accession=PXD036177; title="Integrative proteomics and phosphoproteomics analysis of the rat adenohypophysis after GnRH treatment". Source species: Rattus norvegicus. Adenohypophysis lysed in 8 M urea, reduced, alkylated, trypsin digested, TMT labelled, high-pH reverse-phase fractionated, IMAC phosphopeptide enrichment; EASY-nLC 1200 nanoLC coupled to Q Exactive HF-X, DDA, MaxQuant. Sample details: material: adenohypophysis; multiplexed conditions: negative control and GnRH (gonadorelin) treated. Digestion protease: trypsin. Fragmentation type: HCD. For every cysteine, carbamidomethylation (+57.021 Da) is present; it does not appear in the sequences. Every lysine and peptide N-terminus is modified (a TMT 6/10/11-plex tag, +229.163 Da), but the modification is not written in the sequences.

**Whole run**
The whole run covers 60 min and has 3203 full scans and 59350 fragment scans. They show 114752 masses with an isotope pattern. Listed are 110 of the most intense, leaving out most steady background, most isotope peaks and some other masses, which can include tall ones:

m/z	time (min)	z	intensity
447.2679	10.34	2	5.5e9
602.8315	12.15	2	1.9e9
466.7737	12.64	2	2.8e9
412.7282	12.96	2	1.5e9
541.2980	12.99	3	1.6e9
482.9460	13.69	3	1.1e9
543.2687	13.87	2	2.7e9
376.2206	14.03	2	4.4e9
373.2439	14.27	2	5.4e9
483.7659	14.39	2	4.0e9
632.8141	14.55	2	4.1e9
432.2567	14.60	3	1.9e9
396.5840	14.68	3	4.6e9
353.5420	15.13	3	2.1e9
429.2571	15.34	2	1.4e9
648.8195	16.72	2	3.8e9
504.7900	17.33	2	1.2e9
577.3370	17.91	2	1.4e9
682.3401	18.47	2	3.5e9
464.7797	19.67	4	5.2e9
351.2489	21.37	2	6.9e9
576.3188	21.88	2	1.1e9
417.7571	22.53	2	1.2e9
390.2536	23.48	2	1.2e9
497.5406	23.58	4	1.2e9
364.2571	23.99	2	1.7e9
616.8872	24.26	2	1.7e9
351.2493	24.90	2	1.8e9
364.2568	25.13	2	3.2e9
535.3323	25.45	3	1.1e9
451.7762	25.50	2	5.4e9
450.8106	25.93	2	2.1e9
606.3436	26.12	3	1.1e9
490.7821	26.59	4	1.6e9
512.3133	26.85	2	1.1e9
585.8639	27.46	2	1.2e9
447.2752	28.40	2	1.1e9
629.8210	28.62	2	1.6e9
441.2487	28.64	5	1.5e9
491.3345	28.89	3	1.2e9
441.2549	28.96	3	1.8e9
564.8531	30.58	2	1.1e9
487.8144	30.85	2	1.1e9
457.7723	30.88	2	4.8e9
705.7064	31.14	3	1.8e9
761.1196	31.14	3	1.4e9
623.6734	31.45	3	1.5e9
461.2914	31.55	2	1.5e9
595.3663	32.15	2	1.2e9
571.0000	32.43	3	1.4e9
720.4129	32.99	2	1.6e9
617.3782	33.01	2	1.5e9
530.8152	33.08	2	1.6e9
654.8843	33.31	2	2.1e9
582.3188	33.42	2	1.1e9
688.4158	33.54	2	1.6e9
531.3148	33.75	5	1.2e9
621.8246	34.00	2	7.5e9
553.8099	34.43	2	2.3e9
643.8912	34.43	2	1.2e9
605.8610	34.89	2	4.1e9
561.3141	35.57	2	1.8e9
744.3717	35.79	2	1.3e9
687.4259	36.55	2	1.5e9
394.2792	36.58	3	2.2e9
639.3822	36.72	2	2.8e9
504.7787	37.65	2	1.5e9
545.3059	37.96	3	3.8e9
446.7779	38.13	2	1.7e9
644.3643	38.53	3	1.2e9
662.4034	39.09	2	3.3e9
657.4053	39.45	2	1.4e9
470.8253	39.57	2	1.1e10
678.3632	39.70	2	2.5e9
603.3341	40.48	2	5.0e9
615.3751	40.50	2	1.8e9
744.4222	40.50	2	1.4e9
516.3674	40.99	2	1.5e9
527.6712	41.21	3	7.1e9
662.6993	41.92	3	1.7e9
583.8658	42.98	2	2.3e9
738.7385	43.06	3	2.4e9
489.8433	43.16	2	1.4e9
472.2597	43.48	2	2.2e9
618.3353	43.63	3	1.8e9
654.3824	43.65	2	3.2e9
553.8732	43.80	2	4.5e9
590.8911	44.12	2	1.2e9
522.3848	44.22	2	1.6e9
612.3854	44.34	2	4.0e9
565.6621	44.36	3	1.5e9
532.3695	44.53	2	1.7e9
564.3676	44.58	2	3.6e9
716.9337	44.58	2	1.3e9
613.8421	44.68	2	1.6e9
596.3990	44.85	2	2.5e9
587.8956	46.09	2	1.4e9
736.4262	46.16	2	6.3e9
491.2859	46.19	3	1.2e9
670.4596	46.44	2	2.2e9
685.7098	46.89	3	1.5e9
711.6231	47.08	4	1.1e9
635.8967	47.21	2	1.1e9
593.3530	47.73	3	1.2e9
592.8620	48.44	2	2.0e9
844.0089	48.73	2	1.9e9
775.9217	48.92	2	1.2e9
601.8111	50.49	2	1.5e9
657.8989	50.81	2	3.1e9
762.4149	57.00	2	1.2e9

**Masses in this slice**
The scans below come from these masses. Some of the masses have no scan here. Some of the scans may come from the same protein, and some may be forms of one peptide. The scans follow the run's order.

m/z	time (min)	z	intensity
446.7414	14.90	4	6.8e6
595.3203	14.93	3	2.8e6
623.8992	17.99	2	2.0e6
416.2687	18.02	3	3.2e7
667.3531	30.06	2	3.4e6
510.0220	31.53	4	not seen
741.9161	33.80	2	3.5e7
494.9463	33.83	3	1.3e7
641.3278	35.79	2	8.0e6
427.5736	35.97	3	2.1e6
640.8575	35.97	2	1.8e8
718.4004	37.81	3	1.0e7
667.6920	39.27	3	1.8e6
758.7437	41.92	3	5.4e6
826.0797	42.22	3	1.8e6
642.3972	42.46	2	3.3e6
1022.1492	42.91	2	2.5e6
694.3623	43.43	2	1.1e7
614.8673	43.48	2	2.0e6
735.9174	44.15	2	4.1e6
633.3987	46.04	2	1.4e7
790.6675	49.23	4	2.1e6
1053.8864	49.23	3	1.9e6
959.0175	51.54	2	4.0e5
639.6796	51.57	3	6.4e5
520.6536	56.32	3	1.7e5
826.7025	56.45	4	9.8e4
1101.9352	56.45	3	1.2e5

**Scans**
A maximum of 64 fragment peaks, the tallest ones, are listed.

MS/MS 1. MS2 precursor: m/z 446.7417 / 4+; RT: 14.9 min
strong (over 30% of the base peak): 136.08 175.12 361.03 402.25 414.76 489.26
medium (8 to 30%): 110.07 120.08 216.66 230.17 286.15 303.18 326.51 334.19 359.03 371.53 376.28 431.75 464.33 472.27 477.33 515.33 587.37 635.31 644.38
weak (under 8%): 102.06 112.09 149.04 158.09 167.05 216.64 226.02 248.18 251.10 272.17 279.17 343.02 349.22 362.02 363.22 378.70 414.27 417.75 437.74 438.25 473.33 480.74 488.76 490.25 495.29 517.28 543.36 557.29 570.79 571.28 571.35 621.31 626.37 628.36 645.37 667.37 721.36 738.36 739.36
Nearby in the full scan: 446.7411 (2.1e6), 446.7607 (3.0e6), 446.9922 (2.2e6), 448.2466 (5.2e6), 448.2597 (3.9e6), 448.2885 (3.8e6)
Peptide candidates: {"RNPQHDYELVQR": "99%"}
From: Mitogen-activated protein kinase kinase kinase kinase (Map4k5, D3ZHL6)
What each peak is:
102.06 → imm E
110.07 → imm H
112.09 → imm R-NH3
136.08 → imm Y
158.09 → y1-NH3+
175.12 → y1+
230.17 → intact tag
286.15 → y2-NH3+
303.18 → y2+
326.51 → b6+++
363.22 → b4++
402.25 → y3+
431.75 → b5++
480.74 → b6-NH3++
489.26 → b6++
515.33 → y4+
570.79 → b7++
635.31 → b8++
644.38 → y5+

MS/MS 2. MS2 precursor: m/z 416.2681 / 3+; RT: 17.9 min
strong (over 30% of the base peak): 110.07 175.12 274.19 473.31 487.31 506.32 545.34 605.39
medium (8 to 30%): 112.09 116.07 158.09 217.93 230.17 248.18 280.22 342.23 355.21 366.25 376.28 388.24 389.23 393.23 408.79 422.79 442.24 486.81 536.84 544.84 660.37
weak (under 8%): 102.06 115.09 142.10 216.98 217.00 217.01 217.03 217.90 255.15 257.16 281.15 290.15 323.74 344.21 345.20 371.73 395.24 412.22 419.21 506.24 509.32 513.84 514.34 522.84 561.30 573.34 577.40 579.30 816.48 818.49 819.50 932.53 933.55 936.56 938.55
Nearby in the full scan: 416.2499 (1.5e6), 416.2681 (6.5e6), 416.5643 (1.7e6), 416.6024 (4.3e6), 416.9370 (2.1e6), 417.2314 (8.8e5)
Peptide candidates: {"KSGIEVR": "99%"}
From: N-acylneuraminate cytidylyltransferase (Cmas, P69060)
What each peak is:
102.06 → imm E
112.09 → imm R-NH3
158.09 → y1-NH3+
175.12 → y1+
230.17 → intact tag
257.16 → y2-NH3+
274.19 → y2+
366.25 → b3++
422.79 → b4++
487.31 → b5++
536.84 → b6++
573.34 → y5+
660.37 → y6+

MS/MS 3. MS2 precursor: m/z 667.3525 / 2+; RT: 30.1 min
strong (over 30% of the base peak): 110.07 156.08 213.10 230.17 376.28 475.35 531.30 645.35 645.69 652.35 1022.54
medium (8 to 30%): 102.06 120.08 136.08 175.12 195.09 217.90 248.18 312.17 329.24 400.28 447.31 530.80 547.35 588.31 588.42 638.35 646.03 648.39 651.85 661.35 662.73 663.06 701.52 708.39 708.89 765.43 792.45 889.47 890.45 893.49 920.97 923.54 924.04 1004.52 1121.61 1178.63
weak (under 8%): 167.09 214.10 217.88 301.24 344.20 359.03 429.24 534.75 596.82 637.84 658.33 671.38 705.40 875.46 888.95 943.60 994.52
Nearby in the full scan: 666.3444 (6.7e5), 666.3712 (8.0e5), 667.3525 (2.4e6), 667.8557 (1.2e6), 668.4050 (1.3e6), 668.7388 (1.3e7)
Peptide candidates: {"VAFTGSTEVGH": "99%"}
From: Aldehyde dehydrogenase, mitochondrial (Aldh2, P11884) (or a close relative)
What each peak is:
102.06 → imm E
110.07 → imm H
120.08 → imm F
156.08 → y1+
195.09 → y2-H2O+
213.10 → y2+
230.17 → intact tag
301.24 → a1+
312.17 → y3+
329.24 → b1+
400.28 → b2+
547.35 → b3+
648.39 → b4+
792.45 → b6+
893.49 → b7+
1004.52 → b8-H2O+
1022.54 → b8+
1121.61 → b9+
1178.63 → b10+

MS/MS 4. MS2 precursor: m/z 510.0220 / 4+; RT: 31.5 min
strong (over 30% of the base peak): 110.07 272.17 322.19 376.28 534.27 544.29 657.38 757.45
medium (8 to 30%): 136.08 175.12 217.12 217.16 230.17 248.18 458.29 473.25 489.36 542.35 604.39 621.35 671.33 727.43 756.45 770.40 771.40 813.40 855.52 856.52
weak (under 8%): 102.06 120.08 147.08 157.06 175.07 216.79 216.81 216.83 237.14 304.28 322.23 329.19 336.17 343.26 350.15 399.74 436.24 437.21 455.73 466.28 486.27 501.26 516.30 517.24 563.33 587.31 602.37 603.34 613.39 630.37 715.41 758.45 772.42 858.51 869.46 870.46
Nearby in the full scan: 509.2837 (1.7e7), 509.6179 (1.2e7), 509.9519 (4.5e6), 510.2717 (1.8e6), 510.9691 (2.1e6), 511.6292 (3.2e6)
Peptide candidates: not identified

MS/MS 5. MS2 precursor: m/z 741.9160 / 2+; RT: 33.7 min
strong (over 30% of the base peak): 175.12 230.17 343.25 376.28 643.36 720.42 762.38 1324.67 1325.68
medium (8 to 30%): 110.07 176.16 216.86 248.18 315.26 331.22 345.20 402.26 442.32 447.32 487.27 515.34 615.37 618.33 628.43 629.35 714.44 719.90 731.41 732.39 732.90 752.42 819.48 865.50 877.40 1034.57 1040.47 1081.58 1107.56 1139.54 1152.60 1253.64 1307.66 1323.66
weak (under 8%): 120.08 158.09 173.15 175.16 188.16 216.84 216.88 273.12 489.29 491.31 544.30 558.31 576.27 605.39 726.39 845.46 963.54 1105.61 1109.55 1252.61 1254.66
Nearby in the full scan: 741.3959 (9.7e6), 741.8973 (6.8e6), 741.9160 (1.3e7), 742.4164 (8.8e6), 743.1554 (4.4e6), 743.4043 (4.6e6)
Peptide candidates: {"TASEINFDK": "99%"}
From: Mitogen-activated protein kinase kinase kinase kinase (Map4k5, D3ZHL6)
What each peak is:
120.08 → imm F
230.17 → intact tag
331.22 → b1+
376.28 → y1+
402.26 → b2+
489.29 → b3+
491.31 → y2+
618.33 → b4+
731.41 → b5+
732.90 → prec-H2O++
752.42 → y4+
845.46 → b6+
865.50 → y5+
1081.58 → y7+
1107.56 → b8+
1152.60 → y8+

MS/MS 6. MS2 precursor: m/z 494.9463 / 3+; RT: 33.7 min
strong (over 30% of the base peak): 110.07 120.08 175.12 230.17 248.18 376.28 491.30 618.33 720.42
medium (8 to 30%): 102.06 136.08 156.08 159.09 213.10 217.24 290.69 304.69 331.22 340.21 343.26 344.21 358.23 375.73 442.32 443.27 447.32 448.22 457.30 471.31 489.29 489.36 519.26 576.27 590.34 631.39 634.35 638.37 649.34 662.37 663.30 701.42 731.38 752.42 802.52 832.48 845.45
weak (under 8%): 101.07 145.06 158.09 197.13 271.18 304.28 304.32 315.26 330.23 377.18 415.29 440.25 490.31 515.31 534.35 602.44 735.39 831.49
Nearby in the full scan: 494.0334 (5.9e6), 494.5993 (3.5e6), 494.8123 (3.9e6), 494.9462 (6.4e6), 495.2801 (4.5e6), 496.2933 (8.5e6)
Same neutral mass as scan 5, in a different charge state and at about the same time. The peaks in common include that scan's b1+, b3+, b4+, b6+, y1+, y2+ and y4+.
Peptide candidates: {"TASEINFDK": "99%"}
From: Mitogen-activated protein kinase kinase kinase kinase (Map4k5, D3ZHL6)
What each peak is:
102.06 → imm E
120.08 → imm F
230.17 → intact tag
331.22 → b1+
376.28 → y1+
489.29 → b3+
491.30 → y2+
590.34 → a4+
618.33 → b4+
638.37 → y3+
735.39 → y4-NH3+
752.42 → y4+
845.45 → b6+

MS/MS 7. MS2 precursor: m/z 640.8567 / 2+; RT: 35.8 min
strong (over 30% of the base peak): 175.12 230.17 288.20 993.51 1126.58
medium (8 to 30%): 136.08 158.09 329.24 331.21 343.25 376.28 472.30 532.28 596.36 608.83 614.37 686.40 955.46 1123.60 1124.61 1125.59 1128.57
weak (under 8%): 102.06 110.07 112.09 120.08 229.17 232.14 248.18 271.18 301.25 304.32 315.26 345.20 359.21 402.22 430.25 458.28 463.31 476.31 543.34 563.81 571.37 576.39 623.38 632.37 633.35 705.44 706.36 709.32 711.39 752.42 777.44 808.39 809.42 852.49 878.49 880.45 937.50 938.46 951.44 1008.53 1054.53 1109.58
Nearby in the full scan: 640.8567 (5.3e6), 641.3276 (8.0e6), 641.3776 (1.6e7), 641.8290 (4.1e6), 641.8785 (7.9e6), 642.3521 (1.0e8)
Peptide candidates: {"LEAAYTDLR": "99%"}
From: Tubulin-specific chaperone A (Tbca, Q6PEC1)
What each peak is:
102.06 → imm E
112.09 → imm R-NH3
136.08 → imm Y
158.09 → y1-NH3+
175.12 → y1+
230.17 → intact tag
271.18 → y2-NH3+
288.20 → y2+
315.26 → a1+
343.25 → b1+
472.30 → b2+
543.34 → b3+
596.36 → b4-H2O+
614.37 → b4+
777.44 → b5+
809.42 → y7+
878.49 → b6+
938.46 → y8+
993.51 → b7+

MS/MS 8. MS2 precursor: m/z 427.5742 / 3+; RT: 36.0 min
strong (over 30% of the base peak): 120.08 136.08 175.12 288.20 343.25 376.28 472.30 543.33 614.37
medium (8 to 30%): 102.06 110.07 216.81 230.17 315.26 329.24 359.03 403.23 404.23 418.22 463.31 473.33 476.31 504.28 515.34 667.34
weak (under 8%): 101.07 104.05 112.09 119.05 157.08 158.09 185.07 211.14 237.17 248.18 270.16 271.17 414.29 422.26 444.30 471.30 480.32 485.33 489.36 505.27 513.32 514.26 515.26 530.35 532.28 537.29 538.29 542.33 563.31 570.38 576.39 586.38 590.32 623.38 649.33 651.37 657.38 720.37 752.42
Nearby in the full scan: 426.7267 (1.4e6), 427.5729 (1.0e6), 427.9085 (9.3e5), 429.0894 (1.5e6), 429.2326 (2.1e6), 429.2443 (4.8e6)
Same neutral mass as scan 7, in a different charge state and at about the same time. Recurring here: that scan's b1+, b2+, b3+, b4+, y1+ and y2+.
Peptide candidates: {"LEAAYTDLR": "99%"}
From: Tubulin-specific chaperone A (Tbca, Q6PEC1)
What each peak is:
102.06 → imm E
112.09 → imm R-NH3
136.08 → imm Y
158.09 → y1-NH3+
175.12 → y1+
230.17 → intact tag
288.20 → y2+
315.26 → a1+
343.25 → b1+
403.23 → y3+
444.30 → a2+
472.30 → b2+
504.28 → y4+
515.34 → a3+
543.33 → b3+
586.38 → a4+
614.37 → b4+
649.33 → y5-H2O+
667.34 → y5+
720.37 → y6-H2O+

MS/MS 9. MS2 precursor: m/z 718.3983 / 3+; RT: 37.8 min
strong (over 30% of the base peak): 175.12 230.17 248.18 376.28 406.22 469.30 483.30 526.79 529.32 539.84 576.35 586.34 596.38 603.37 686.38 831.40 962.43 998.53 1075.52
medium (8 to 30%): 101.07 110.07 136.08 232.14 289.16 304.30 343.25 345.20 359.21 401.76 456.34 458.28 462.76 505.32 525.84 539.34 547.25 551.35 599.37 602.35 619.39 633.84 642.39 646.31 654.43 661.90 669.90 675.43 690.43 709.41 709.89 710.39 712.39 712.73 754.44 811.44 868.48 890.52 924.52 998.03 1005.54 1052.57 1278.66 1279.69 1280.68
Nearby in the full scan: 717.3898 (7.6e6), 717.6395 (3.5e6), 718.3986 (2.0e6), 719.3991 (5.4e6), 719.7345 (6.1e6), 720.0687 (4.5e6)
Peptide candidates: {"KGASYLLMGQVEENR": "99%"}
From: Procollagen C-endopeptidase enhancer 1 (Pcolce, O08628)
What each peak is:
101.07 → imm Q
136.08 → imm Y
175.12 → y1+
230.17 → intact tag
289.16 → y2+
401.76 → b4++
483.30 → b5++
539.84 → b6++
547.25 → y4+
596.38 → b7++
661.90 → b8++
712.39 → prec-H2O+++
712.73 → prec-NH3+++
754.44 → b10++
831.40 → y7+
962.43 → y8+
1075.52 → y9+

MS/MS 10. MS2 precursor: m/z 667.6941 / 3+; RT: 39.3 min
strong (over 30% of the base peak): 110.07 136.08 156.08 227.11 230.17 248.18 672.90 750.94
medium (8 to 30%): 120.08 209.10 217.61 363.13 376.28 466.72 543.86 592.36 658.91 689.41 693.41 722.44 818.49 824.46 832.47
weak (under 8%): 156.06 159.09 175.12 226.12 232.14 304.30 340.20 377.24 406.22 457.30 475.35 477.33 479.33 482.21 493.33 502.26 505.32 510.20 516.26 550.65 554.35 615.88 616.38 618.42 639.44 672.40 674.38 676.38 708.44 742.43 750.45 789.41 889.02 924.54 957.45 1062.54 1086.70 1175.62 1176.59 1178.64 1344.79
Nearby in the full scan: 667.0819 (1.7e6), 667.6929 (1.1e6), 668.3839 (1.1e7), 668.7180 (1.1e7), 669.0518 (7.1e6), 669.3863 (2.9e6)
Peptide candidates: {"INCATSWIHPDTK": "99%"}
From: Mitogen-activated protein kinase kinase kinase kinase (Map4k5, D3ZHL6)
What each peak is:
110.07 → imm H
159.09 → imm W
230.17 → intact tag
376.28 → y1+
457.30 → b2+
477.33 → y2+
592.36 → y3+
689.41 → y4+
1062.54 → b7+
1175.62 → b8+

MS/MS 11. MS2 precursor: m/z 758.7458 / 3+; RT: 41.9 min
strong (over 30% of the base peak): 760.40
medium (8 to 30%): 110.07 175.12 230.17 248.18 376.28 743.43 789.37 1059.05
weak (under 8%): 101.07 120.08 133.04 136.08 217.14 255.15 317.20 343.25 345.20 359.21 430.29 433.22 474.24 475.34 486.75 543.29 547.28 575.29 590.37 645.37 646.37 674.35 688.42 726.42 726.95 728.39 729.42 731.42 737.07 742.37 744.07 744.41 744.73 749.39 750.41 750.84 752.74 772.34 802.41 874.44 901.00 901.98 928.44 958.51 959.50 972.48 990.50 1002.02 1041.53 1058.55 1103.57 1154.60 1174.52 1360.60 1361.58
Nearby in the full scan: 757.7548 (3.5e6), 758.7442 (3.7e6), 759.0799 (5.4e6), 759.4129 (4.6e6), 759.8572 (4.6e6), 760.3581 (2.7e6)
Peptide candidates: {"EDTVQSTILLRPPYCPR": "99%"}
From: peptidylprolyl isomerase (Fkbp10, Q5U2V1)
What each peak is:
101.07 → imm Q
133.04 → imm C(cam)
136.08 → imm Y
175.12 → y1+
230.17 → intact tag
255.15 → y2-NH3+
359.21 → b1+
474.24 → b2+
547.28 → a3+
575.29 → b3+
674.35 → b4+
728.39 → y12-NH3++
743.43 → b11++
752.74 → prec-H2O+++
772.34 → y6-NH3+
789.37 → y6+
802.41 → b5+
901.00 → y15++
928.44 → y7-NH3+
958.51 → y16++
972.48 → b7-H2O+
990.50 → b7+
1002.02 → b15++
1041.53 → y8-NH3+
1058.55 → y8+
1103.57 → b8+
1154.60 → y9-NH3+

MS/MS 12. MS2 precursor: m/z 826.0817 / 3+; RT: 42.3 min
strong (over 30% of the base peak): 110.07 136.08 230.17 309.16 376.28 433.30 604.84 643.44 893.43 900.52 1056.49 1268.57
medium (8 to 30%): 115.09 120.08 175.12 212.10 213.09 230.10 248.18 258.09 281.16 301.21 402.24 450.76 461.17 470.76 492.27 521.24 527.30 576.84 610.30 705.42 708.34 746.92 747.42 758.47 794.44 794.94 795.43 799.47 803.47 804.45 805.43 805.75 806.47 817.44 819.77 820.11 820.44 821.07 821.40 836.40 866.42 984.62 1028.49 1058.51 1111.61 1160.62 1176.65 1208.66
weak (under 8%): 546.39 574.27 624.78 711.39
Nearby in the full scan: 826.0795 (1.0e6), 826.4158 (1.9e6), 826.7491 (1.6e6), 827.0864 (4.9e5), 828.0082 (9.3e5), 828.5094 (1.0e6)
Peptide candidates: {"FSEDQGYPDPPNPCPLGK": "99%"}
From: Neuroendocrine protein 7B2 (Scg5, P27682)
What each peak is:
120.08 → imm F
136.08 → imm Y
212.10 → internal PN
213.09 → internal PD
230.10 → internal PC-CO
230.17 → intact tag
258.09 → internal PC
309.16 → internal PPN
376.28 → y1+
402.24 → y5++
433.30 → y2+
450.76 → y6++
521.24 → internal PDPPN
546.39 → y3+
604.84 → y9++
643.44 → y4+
708.34 → b4+
803.47 → y5+
836.40 → b5+
893.43 → b6+
900.52 → y6+
1028.49 → a7+
1056.49 → b7+
1111.61 → y8+
1208.66 → y9+
1268.57 → b9+

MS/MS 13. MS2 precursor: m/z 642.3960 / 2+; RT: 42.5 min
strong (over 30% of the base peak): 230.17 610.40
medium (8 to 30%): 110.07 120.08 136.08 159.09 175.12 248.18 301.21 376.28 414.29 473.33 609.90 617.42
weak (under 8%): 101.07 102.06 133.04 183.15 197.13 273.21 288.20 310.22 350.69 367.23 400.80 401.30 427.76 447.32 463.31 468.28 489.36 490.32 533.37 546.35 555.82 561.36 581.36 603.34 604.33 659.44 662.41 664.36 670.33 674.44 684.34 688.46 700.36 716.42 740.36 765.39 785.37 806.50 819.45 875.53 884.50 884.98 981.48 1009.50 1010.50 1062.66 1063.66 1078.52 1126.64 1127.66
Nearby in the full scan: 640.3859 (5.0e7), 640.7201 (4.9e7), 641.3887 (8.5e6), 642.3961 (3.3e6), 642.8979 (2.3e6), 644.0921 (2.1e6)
Peptide candidates: {"ALFLM[+15.9949]SK": "99%"}
From: Mitogen-activated protein kinase kinase kinase kinase (Map4k5, D3ZHL6)
What each peak is:
120.08 → imm F
230.17 → intact tag
273.21 → a1+
301.21 → b1+
376.28 → y1+
414.29 → b2+
463.31 → y2+
533.37 → a3+
546.35 → y3-CH4SO+
561.36 → b3+
610.40 → prec-CH4SO++
674.44 → b4+

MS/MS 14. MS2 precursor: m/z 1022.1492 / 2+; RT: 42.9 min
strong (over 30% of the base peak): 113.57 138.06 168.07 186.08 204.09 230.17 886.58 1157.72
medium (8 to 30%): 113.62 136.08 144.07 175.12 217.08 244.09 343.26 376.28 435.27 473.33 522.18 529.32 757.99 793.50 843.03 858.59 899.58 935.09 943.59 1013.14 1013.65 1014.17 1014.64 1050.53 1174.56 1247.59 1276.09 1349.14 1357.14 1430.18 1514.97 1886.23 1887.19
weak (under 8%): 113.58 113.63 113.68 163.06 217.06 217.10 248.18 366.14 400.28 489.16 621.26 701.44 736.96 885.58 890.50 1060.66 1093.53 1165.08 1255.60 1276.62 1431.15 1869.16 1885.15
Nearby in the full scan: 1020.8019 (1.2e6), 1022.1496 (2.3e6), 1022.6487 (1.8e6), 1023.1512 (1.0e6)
Peptide candidates: {"GLEKPPHLAALVLAR": "99%"}
From: N-acylneuraminate cytidylyltransferase (Cmas, P69060)
What each peak is:
175.12 → y1+
230.17 → intact tag
400.28 → b2+
529.32 → b3+
701.44 → b9++
736.96 → b10++
757.99 → y12++
793.50 → b11++
843.03 → b12++
858.59 → a4+
886.58 → b4+
899.58 → b13++
935.09 → b14++
1013.14 → prec-H2O++
1060.66 → y10+
1157.72 → y11+
1514.97 → y12+
1869.16 → b14+

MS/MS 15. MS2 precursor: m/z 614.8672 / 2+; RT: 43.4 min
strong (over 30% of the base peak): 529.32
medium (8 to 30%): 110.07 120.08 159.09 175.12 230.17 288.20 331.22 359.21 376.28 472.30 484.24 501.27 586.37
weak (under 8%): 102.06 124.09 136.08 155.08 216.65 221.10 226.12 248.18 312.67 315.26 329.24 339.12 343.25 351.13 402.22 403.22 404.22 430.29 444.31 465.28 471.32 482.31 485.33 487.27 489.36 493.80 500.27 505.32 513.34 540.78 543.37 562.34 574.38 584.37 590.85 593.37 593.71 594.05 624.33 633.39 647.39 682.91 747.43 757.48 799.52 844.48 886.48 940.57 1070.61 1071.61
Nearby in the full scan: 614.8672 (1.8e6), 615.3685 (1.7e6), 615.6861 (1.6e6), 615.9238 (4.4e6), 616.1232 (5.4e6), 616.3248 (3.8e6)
Peptide candidates: {"LQFEPPLR": "90%"}
From: Mitogen-activated protein kinase kinase kinase kinase (Map4k5, D3ZHL6)
What each peak is:
102.06 → imm E
120.08 → imm F
175.12 → y1+
230.17 → intact tag
288.20 → y2+
315.26 → a1+
343.25 → b1+
465.28 → y4-NH3+
471.32 → b2+
482.31 → y4+
747.43 → b4+
844.48 → b5+
886.48 → y7+

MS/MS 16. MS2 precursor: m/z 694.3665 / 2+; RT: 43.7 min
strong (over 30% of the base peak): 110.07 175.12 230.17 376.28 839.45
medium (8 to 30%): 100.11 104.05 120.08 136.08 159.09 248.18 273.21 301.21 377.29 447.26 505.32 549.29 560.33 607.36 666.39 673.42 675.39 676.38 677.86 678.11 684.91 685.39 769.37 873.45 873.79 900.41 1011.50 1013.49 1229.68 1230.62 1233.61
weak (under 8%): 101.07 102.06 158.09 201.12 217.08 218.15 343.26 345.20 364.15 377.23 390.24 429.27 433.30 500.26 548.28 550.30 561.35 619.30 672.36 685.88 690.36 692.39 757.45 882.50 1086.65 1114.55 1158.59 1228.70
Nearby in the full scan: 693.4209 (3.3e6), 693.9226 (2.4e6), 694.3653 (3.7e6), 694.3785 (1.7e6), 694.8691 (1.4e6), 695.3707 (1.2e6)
Peptide candidates: {"FGDGYMITVR": "99%"}
From: ATP-binding cassette sub-family A member 2 (Abca2, Q9ESR9)
What each peak is:
104.05 → imm M
120.08 → imm F
136.08 → imm Y
158.09 → y1-NH3+
175.12 → y1+
230.17 → intact tag
549.29 → b3+
769.37 → b5+
839.45 → y7+
900.41 → b6+
1011.50 → y9+
1013.49 → b7+
1114.55 → b8+

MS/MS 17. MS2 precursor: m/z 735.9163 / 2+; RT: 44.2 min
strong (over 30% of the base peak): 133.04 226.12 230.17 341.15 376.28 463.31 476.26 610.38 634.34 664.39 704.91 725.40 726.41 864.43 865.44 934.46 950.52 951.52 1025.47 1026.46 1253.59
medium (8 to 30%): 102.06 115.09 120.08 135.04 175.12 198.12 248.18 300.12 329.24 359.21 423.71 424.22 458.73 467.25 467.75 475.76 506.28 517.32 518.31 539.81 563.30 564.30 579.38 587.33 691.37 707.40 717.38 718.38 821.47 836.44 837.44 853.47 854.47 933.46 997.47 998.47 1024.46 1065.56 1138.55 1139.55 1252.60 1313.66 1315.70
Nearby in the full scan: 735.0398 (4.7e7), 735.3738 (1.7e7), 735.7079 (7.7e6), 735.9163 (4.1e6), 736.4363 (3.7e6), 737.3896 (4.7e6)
Peptide candidates: {"VLMGACFSK": "90%"}
From: Mitogen-activated protein kinase kinase kinase kinase (Map4k5, D3ZHL6)
What each peak is:
120.08 → imm F
133.04 → imm C(cam)
230.17 → intact tag
329.24 → b1+
376.28 → y1+
463.31 → y2+
610.38 → y3+
Probable second peptide in the scan: EFGATECINPQDFSK (3+), giving b2+ 506.28, b3+ 563.30, b4+ 634.34, y4+ 725.40, y5+ 853.47, b6+ 864.43, y6+ 950.52, b7+ 1024.46

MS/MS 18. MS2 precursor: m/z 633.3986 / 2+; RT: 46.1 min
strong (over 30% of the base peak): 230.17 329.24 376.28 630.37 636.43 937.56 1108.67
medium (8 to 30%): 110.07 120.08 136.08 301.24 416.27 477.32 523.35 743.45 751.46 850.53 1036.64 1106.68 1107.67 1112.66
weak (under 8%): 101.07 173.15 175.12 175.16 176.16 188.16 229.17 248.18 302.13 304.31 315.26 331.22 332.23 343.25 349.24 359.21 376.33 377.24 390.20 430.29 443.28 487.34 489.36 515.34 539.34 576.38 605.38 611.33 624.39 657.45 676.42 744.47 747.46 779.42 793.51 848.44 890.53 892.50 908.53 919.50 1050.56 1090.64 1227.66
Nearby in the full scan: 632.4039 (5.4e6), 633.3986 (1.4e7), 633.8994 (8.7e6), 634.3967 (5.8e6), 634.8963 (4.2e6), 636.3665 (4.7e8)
Peptide candidates: {"VSVDIFK": "99%"}
From: ATP-binding cassette sub-family A member 2 (Abca2, Q9ESR9)
What each peak is:
120.08 → imm F
230.17 → intact tag
301.24 → a1+
302.13 → internal SVD
329.24 → b1+
376.28 → y1+
416.27 → b2+
487.34 → a3+
515.34 → b3+
523.35 → y2+
624.39 → prec-H2O++
630.37 → b4+
636.43 → y3+
743.45 → b5+
751.46 → y4+
850.53 → y5+
937.56 → y6+

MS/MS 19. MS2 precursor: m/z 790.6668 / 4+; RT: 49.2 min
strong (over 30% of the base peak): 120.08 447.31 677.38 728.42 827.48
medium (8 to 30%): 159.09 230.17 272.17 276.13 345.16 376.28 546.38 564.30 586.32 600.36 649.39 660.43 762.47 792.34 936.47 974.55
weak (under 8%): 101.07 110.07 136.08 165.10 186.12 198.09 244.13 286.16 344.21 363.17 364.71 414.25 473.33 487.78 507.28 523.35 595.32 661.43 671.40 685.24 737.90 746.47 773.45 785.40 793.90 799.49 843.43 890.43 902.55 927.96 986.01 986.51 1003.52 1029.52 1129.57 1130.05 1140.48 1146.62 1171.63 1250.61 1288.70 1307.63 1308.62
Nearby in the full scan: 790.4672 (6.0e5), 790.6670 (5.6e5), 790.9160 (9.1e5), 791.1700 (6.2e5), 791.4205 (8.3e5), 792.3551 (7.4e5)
Peptide candidates: {"AALDAGVFQSVWVSTDHDEIENVAK": "99%"}
From: N-acylneuraminate cytidylyltransferase (Cmas, P69060)
What each peak is:
101.07 → imm Q
110.07 → imm H
120.08 → imm F
159.09 → imm W
230.17 → intact tag
276.13 → internal FQ
286.16 → internal VW
345.16 → internal FQS-H2O
363.17 → internal FQS
376.28 → y1+
447.31 → y2+
546.38 → y3+
600.36 → b4+
660.43 → y4+
671.40 → b5+
728.42 → b6+
793.90 → y12++
799.49 → a7+
827.48 → b7+
843.43 → y13++
902.55 → y6+
927.96 → y14-NH3++
936.47 → y14++
974.55 → b8+
986.01 → y15++
986.51 → y15++ isotope
1029.52 → y16++
1146.62 → y8+
1171.63 → b10-H2O+
1250.61 → b21++
1307.63 → b22++

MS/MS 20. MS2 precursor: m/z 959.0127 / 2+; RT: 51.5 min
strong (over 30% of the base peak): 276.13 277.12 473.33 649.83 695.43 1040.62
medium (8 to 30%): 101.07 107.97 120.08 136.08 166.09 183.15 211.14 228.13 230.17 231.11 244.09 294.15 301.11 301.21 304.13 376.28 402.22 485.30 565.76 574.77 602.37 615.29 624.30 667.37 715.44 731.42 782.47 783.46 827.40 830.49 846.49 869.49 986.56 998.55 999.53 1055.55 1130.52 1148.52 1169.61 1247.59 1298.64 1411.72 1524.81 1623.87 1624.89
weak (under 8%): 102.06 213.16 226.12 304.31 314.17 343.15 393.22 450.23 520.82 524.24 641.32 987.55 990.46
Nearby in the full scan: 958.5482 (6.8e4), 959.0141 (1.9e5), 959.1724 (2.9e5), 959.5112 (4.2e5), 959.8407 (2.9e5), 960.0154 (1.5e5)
Peptide candidates: {"APSPISSEGNELLVQF": "99%"}
From: Procollagen C-endopeptidase enhancer 1 (Pcolce, O08628)
What each peak is:
101.07 → imm Q
102.06 → imm E
120.08 → imm F
166.09 → y1+
230.17 → intact tag
276.13 → y2-H2O+
277.12 → y2-NH3+
294.15 → y2+
301.11 → internal EGN
301.21 → b1+
393.22 → y3+
485.30 → b3+
695.43 → b5+
782.47 → b6+
869.49 → b7+
998.55 → b8+
1055.55 → b9+
1169.61 → b10+
1298.64 → b11+
1411.72 → b12+
1524.81 → b13+
1623.87 → b14+
1624.89 → b14+ isotope

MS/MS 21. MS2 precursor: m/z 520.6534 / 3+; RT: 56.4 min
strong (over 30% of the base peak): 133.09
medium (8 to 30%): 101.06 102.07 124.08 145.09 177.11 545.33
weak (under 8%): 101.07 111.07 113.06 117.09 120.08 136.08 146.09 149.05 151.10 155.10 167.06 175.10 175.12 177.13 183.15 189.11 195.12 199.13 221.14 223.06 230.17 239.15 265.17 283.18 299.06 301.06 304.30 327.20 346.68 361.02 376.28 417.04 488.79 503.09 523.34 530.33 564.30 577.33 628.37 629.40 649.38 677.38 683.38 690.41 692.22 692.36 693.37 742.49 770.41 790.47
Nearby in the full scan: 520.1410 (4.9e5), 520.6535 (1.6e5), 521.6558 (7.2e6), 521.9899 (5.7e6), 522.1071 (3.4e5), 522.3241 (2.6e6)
Peptide candidates: {"M[+15.9949]SLLQLVEILR": "90%"}
From: Unconventional myosin-Ic (Myo1c, Q63355)
What each peak is:
101.07 → imm Q
175.12 → y1+
230.17 → intact tag
530.33 → y4+
577.33 → b3+
629.40 → y5+
690.41 → b4+
742.49 → y6+
Probable second peptide in the scan: NYGLLSCFK (3+), giving y1+ 376.28, y2+ 523.34, b3+ 564.30, b4+ 677.38, y3+ 683.38, y4+ 770.41, b5+ 790.47

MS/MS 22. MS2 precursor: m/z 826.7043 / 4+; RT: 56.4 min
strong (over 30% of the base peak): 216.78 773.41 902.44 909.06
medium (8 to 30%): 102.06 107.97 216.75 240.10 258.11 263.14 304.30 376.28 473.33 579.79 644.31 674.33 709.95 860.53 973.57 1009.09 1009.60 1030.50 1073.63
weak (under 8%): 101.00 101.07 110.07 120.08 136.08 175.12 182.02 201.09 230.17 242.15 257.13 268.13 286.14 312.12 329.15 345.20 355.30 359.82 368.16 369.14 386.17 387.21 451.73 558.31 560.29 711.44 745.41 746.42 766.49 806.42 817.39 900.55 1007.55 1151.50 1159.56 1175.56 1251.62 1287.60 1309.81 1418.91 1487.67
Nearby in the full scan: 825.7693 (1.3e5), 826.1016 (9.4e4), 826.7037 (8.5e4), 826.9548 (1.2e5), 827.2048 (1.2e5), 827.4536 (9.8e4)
Peptide candidates: {"QSDNVEQQEAEPSTLPSPLGLLSLLRPR": "90%"}
From: ATP-binding cassette sub-family A member 2 (Abca2, Q9ESR9)
What each peak is:
101.07 → imm Q
102.06 → imm E
175.12 → y1+
201.09 → internal EA
230.17 → intact tag
240.10 → internal EQ-H2O
257.13 → internal QQ
258.11 → internal EQ
268.13 → internal PST-H2O
286.14 → internal PST
329.15 → internal DNV
368.16 → internal EQQ-H2O
386.17 → internal EQQ
560.29 → b3+
674.33 → b4+
709.95 → y13++
745.41 → a5+
766.49 → y14++
773.41 → b5+
860.53 → y16++
900.55 → y17-NH3++
902.44 → b6+
909.06 → y17++
973.57 → y18++
1009.09 → y19++
1030.50 → b7+
1073.63 → y20++
1287.60 → b9+
1418.91 → y13+
1487.67 → b11+

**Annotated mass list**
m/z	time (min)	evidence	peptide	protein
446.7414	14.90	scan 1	RNPQHDYELVQR	Map4k5
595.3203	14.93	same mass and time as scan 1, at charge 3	RNPQHDYELVQR	Map4k5
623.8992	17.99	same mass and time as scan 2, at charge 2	KSGIEVR	Cmas
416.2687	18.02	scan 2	KSGIEVR	Cmas
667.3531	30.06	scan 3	VAFTGSTEVGH	Aldh2 (or a close relative)
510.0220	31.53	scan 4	unlabelled	-
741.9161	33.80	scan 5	TASEINFDK	Map4k5
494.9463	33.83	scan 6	TASEINFDK	Map4k5
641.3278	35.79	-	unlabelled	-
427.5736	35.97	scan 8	LEAAYTDLR	Tbca
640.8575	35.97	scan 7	LEAAYTDLR	Tbca
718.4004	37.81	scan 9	KGASYLLMGQVEENR	Pcolce
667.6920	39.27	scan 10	INCATSWIHPDTK	Map4k5
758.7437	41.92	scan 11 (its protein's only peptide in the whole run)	EDTVQSTILLRPPYCPR	Fkbp10 (rests on one peptide)
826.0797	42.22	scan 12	FSEDQGYPDPPNPCPLGK	Scg5
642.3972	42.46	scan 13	ALFLM[+15.9949]SK	Map4k5
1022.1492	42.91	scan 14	GLEKPPHLAALVLAR	Cmas
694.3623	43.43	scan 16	FGDGYMITVR	Abca2
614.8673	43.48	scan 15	LQFEPPLR	Map4k5
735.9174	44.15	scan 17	VLMGACFSK	Map4k5
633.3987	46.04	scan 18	VSVDIFK	Abca2
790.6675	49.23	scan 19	AALDAGVFQSVWVSTDHDEIENVAK	Cmas
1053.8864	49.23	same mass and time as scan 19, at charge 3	AALDAGVFQSVWVSTDHDEIENVAK	Cmas
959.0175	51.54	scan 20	APSPISSEGNELLVQF	Pcolce
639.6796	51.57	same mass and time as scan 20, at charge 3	APSPISSEGNELLVQF	Pcolce
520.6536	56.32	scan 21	M[+15.9949]SLLQLVEILR	Myo1c
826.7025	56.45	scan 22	QSDNVEQQEAEPSTLPSPLGLLSLLRPR	Abca2
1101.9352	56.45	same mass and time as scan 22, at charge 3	QSDNVEQQEAEPSTLPSPLGLLSLLRPR	Abca2

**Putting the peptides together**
- Scans 1, 5, 6, 10, 13, 15 and 17: 6 peptides of Mitogen-activated protein kinase kinase kinase kinase (Map4k5, D3ZHL6). These scans cover residues 14-25, 226-232, 333-349, 492-500 and 509-521 of its 846 residues.
- Scans 2, 14 and 19: 3 peptides of N-acylneuraminate cytidylyltransferase (Cmas, P69060). These scans cover residues 36-50, 76-100 and 314-320 of its 432 residues.
- Scans 9 and 20: 2 peptides of Procollagen C-endopeptidase enhancer 1 (Pcolce, O08628). These scans cover residues 239-254 and 417-431 of its 468 residues.
- Scans 16, 18 and 22: 3 peptides of ATP-binding cassette sub-family A member 2 (Abca2, Q9ESR9). These scans cover residues 574-580, 2277-2286 and 2365-2392 of its 2434 residues.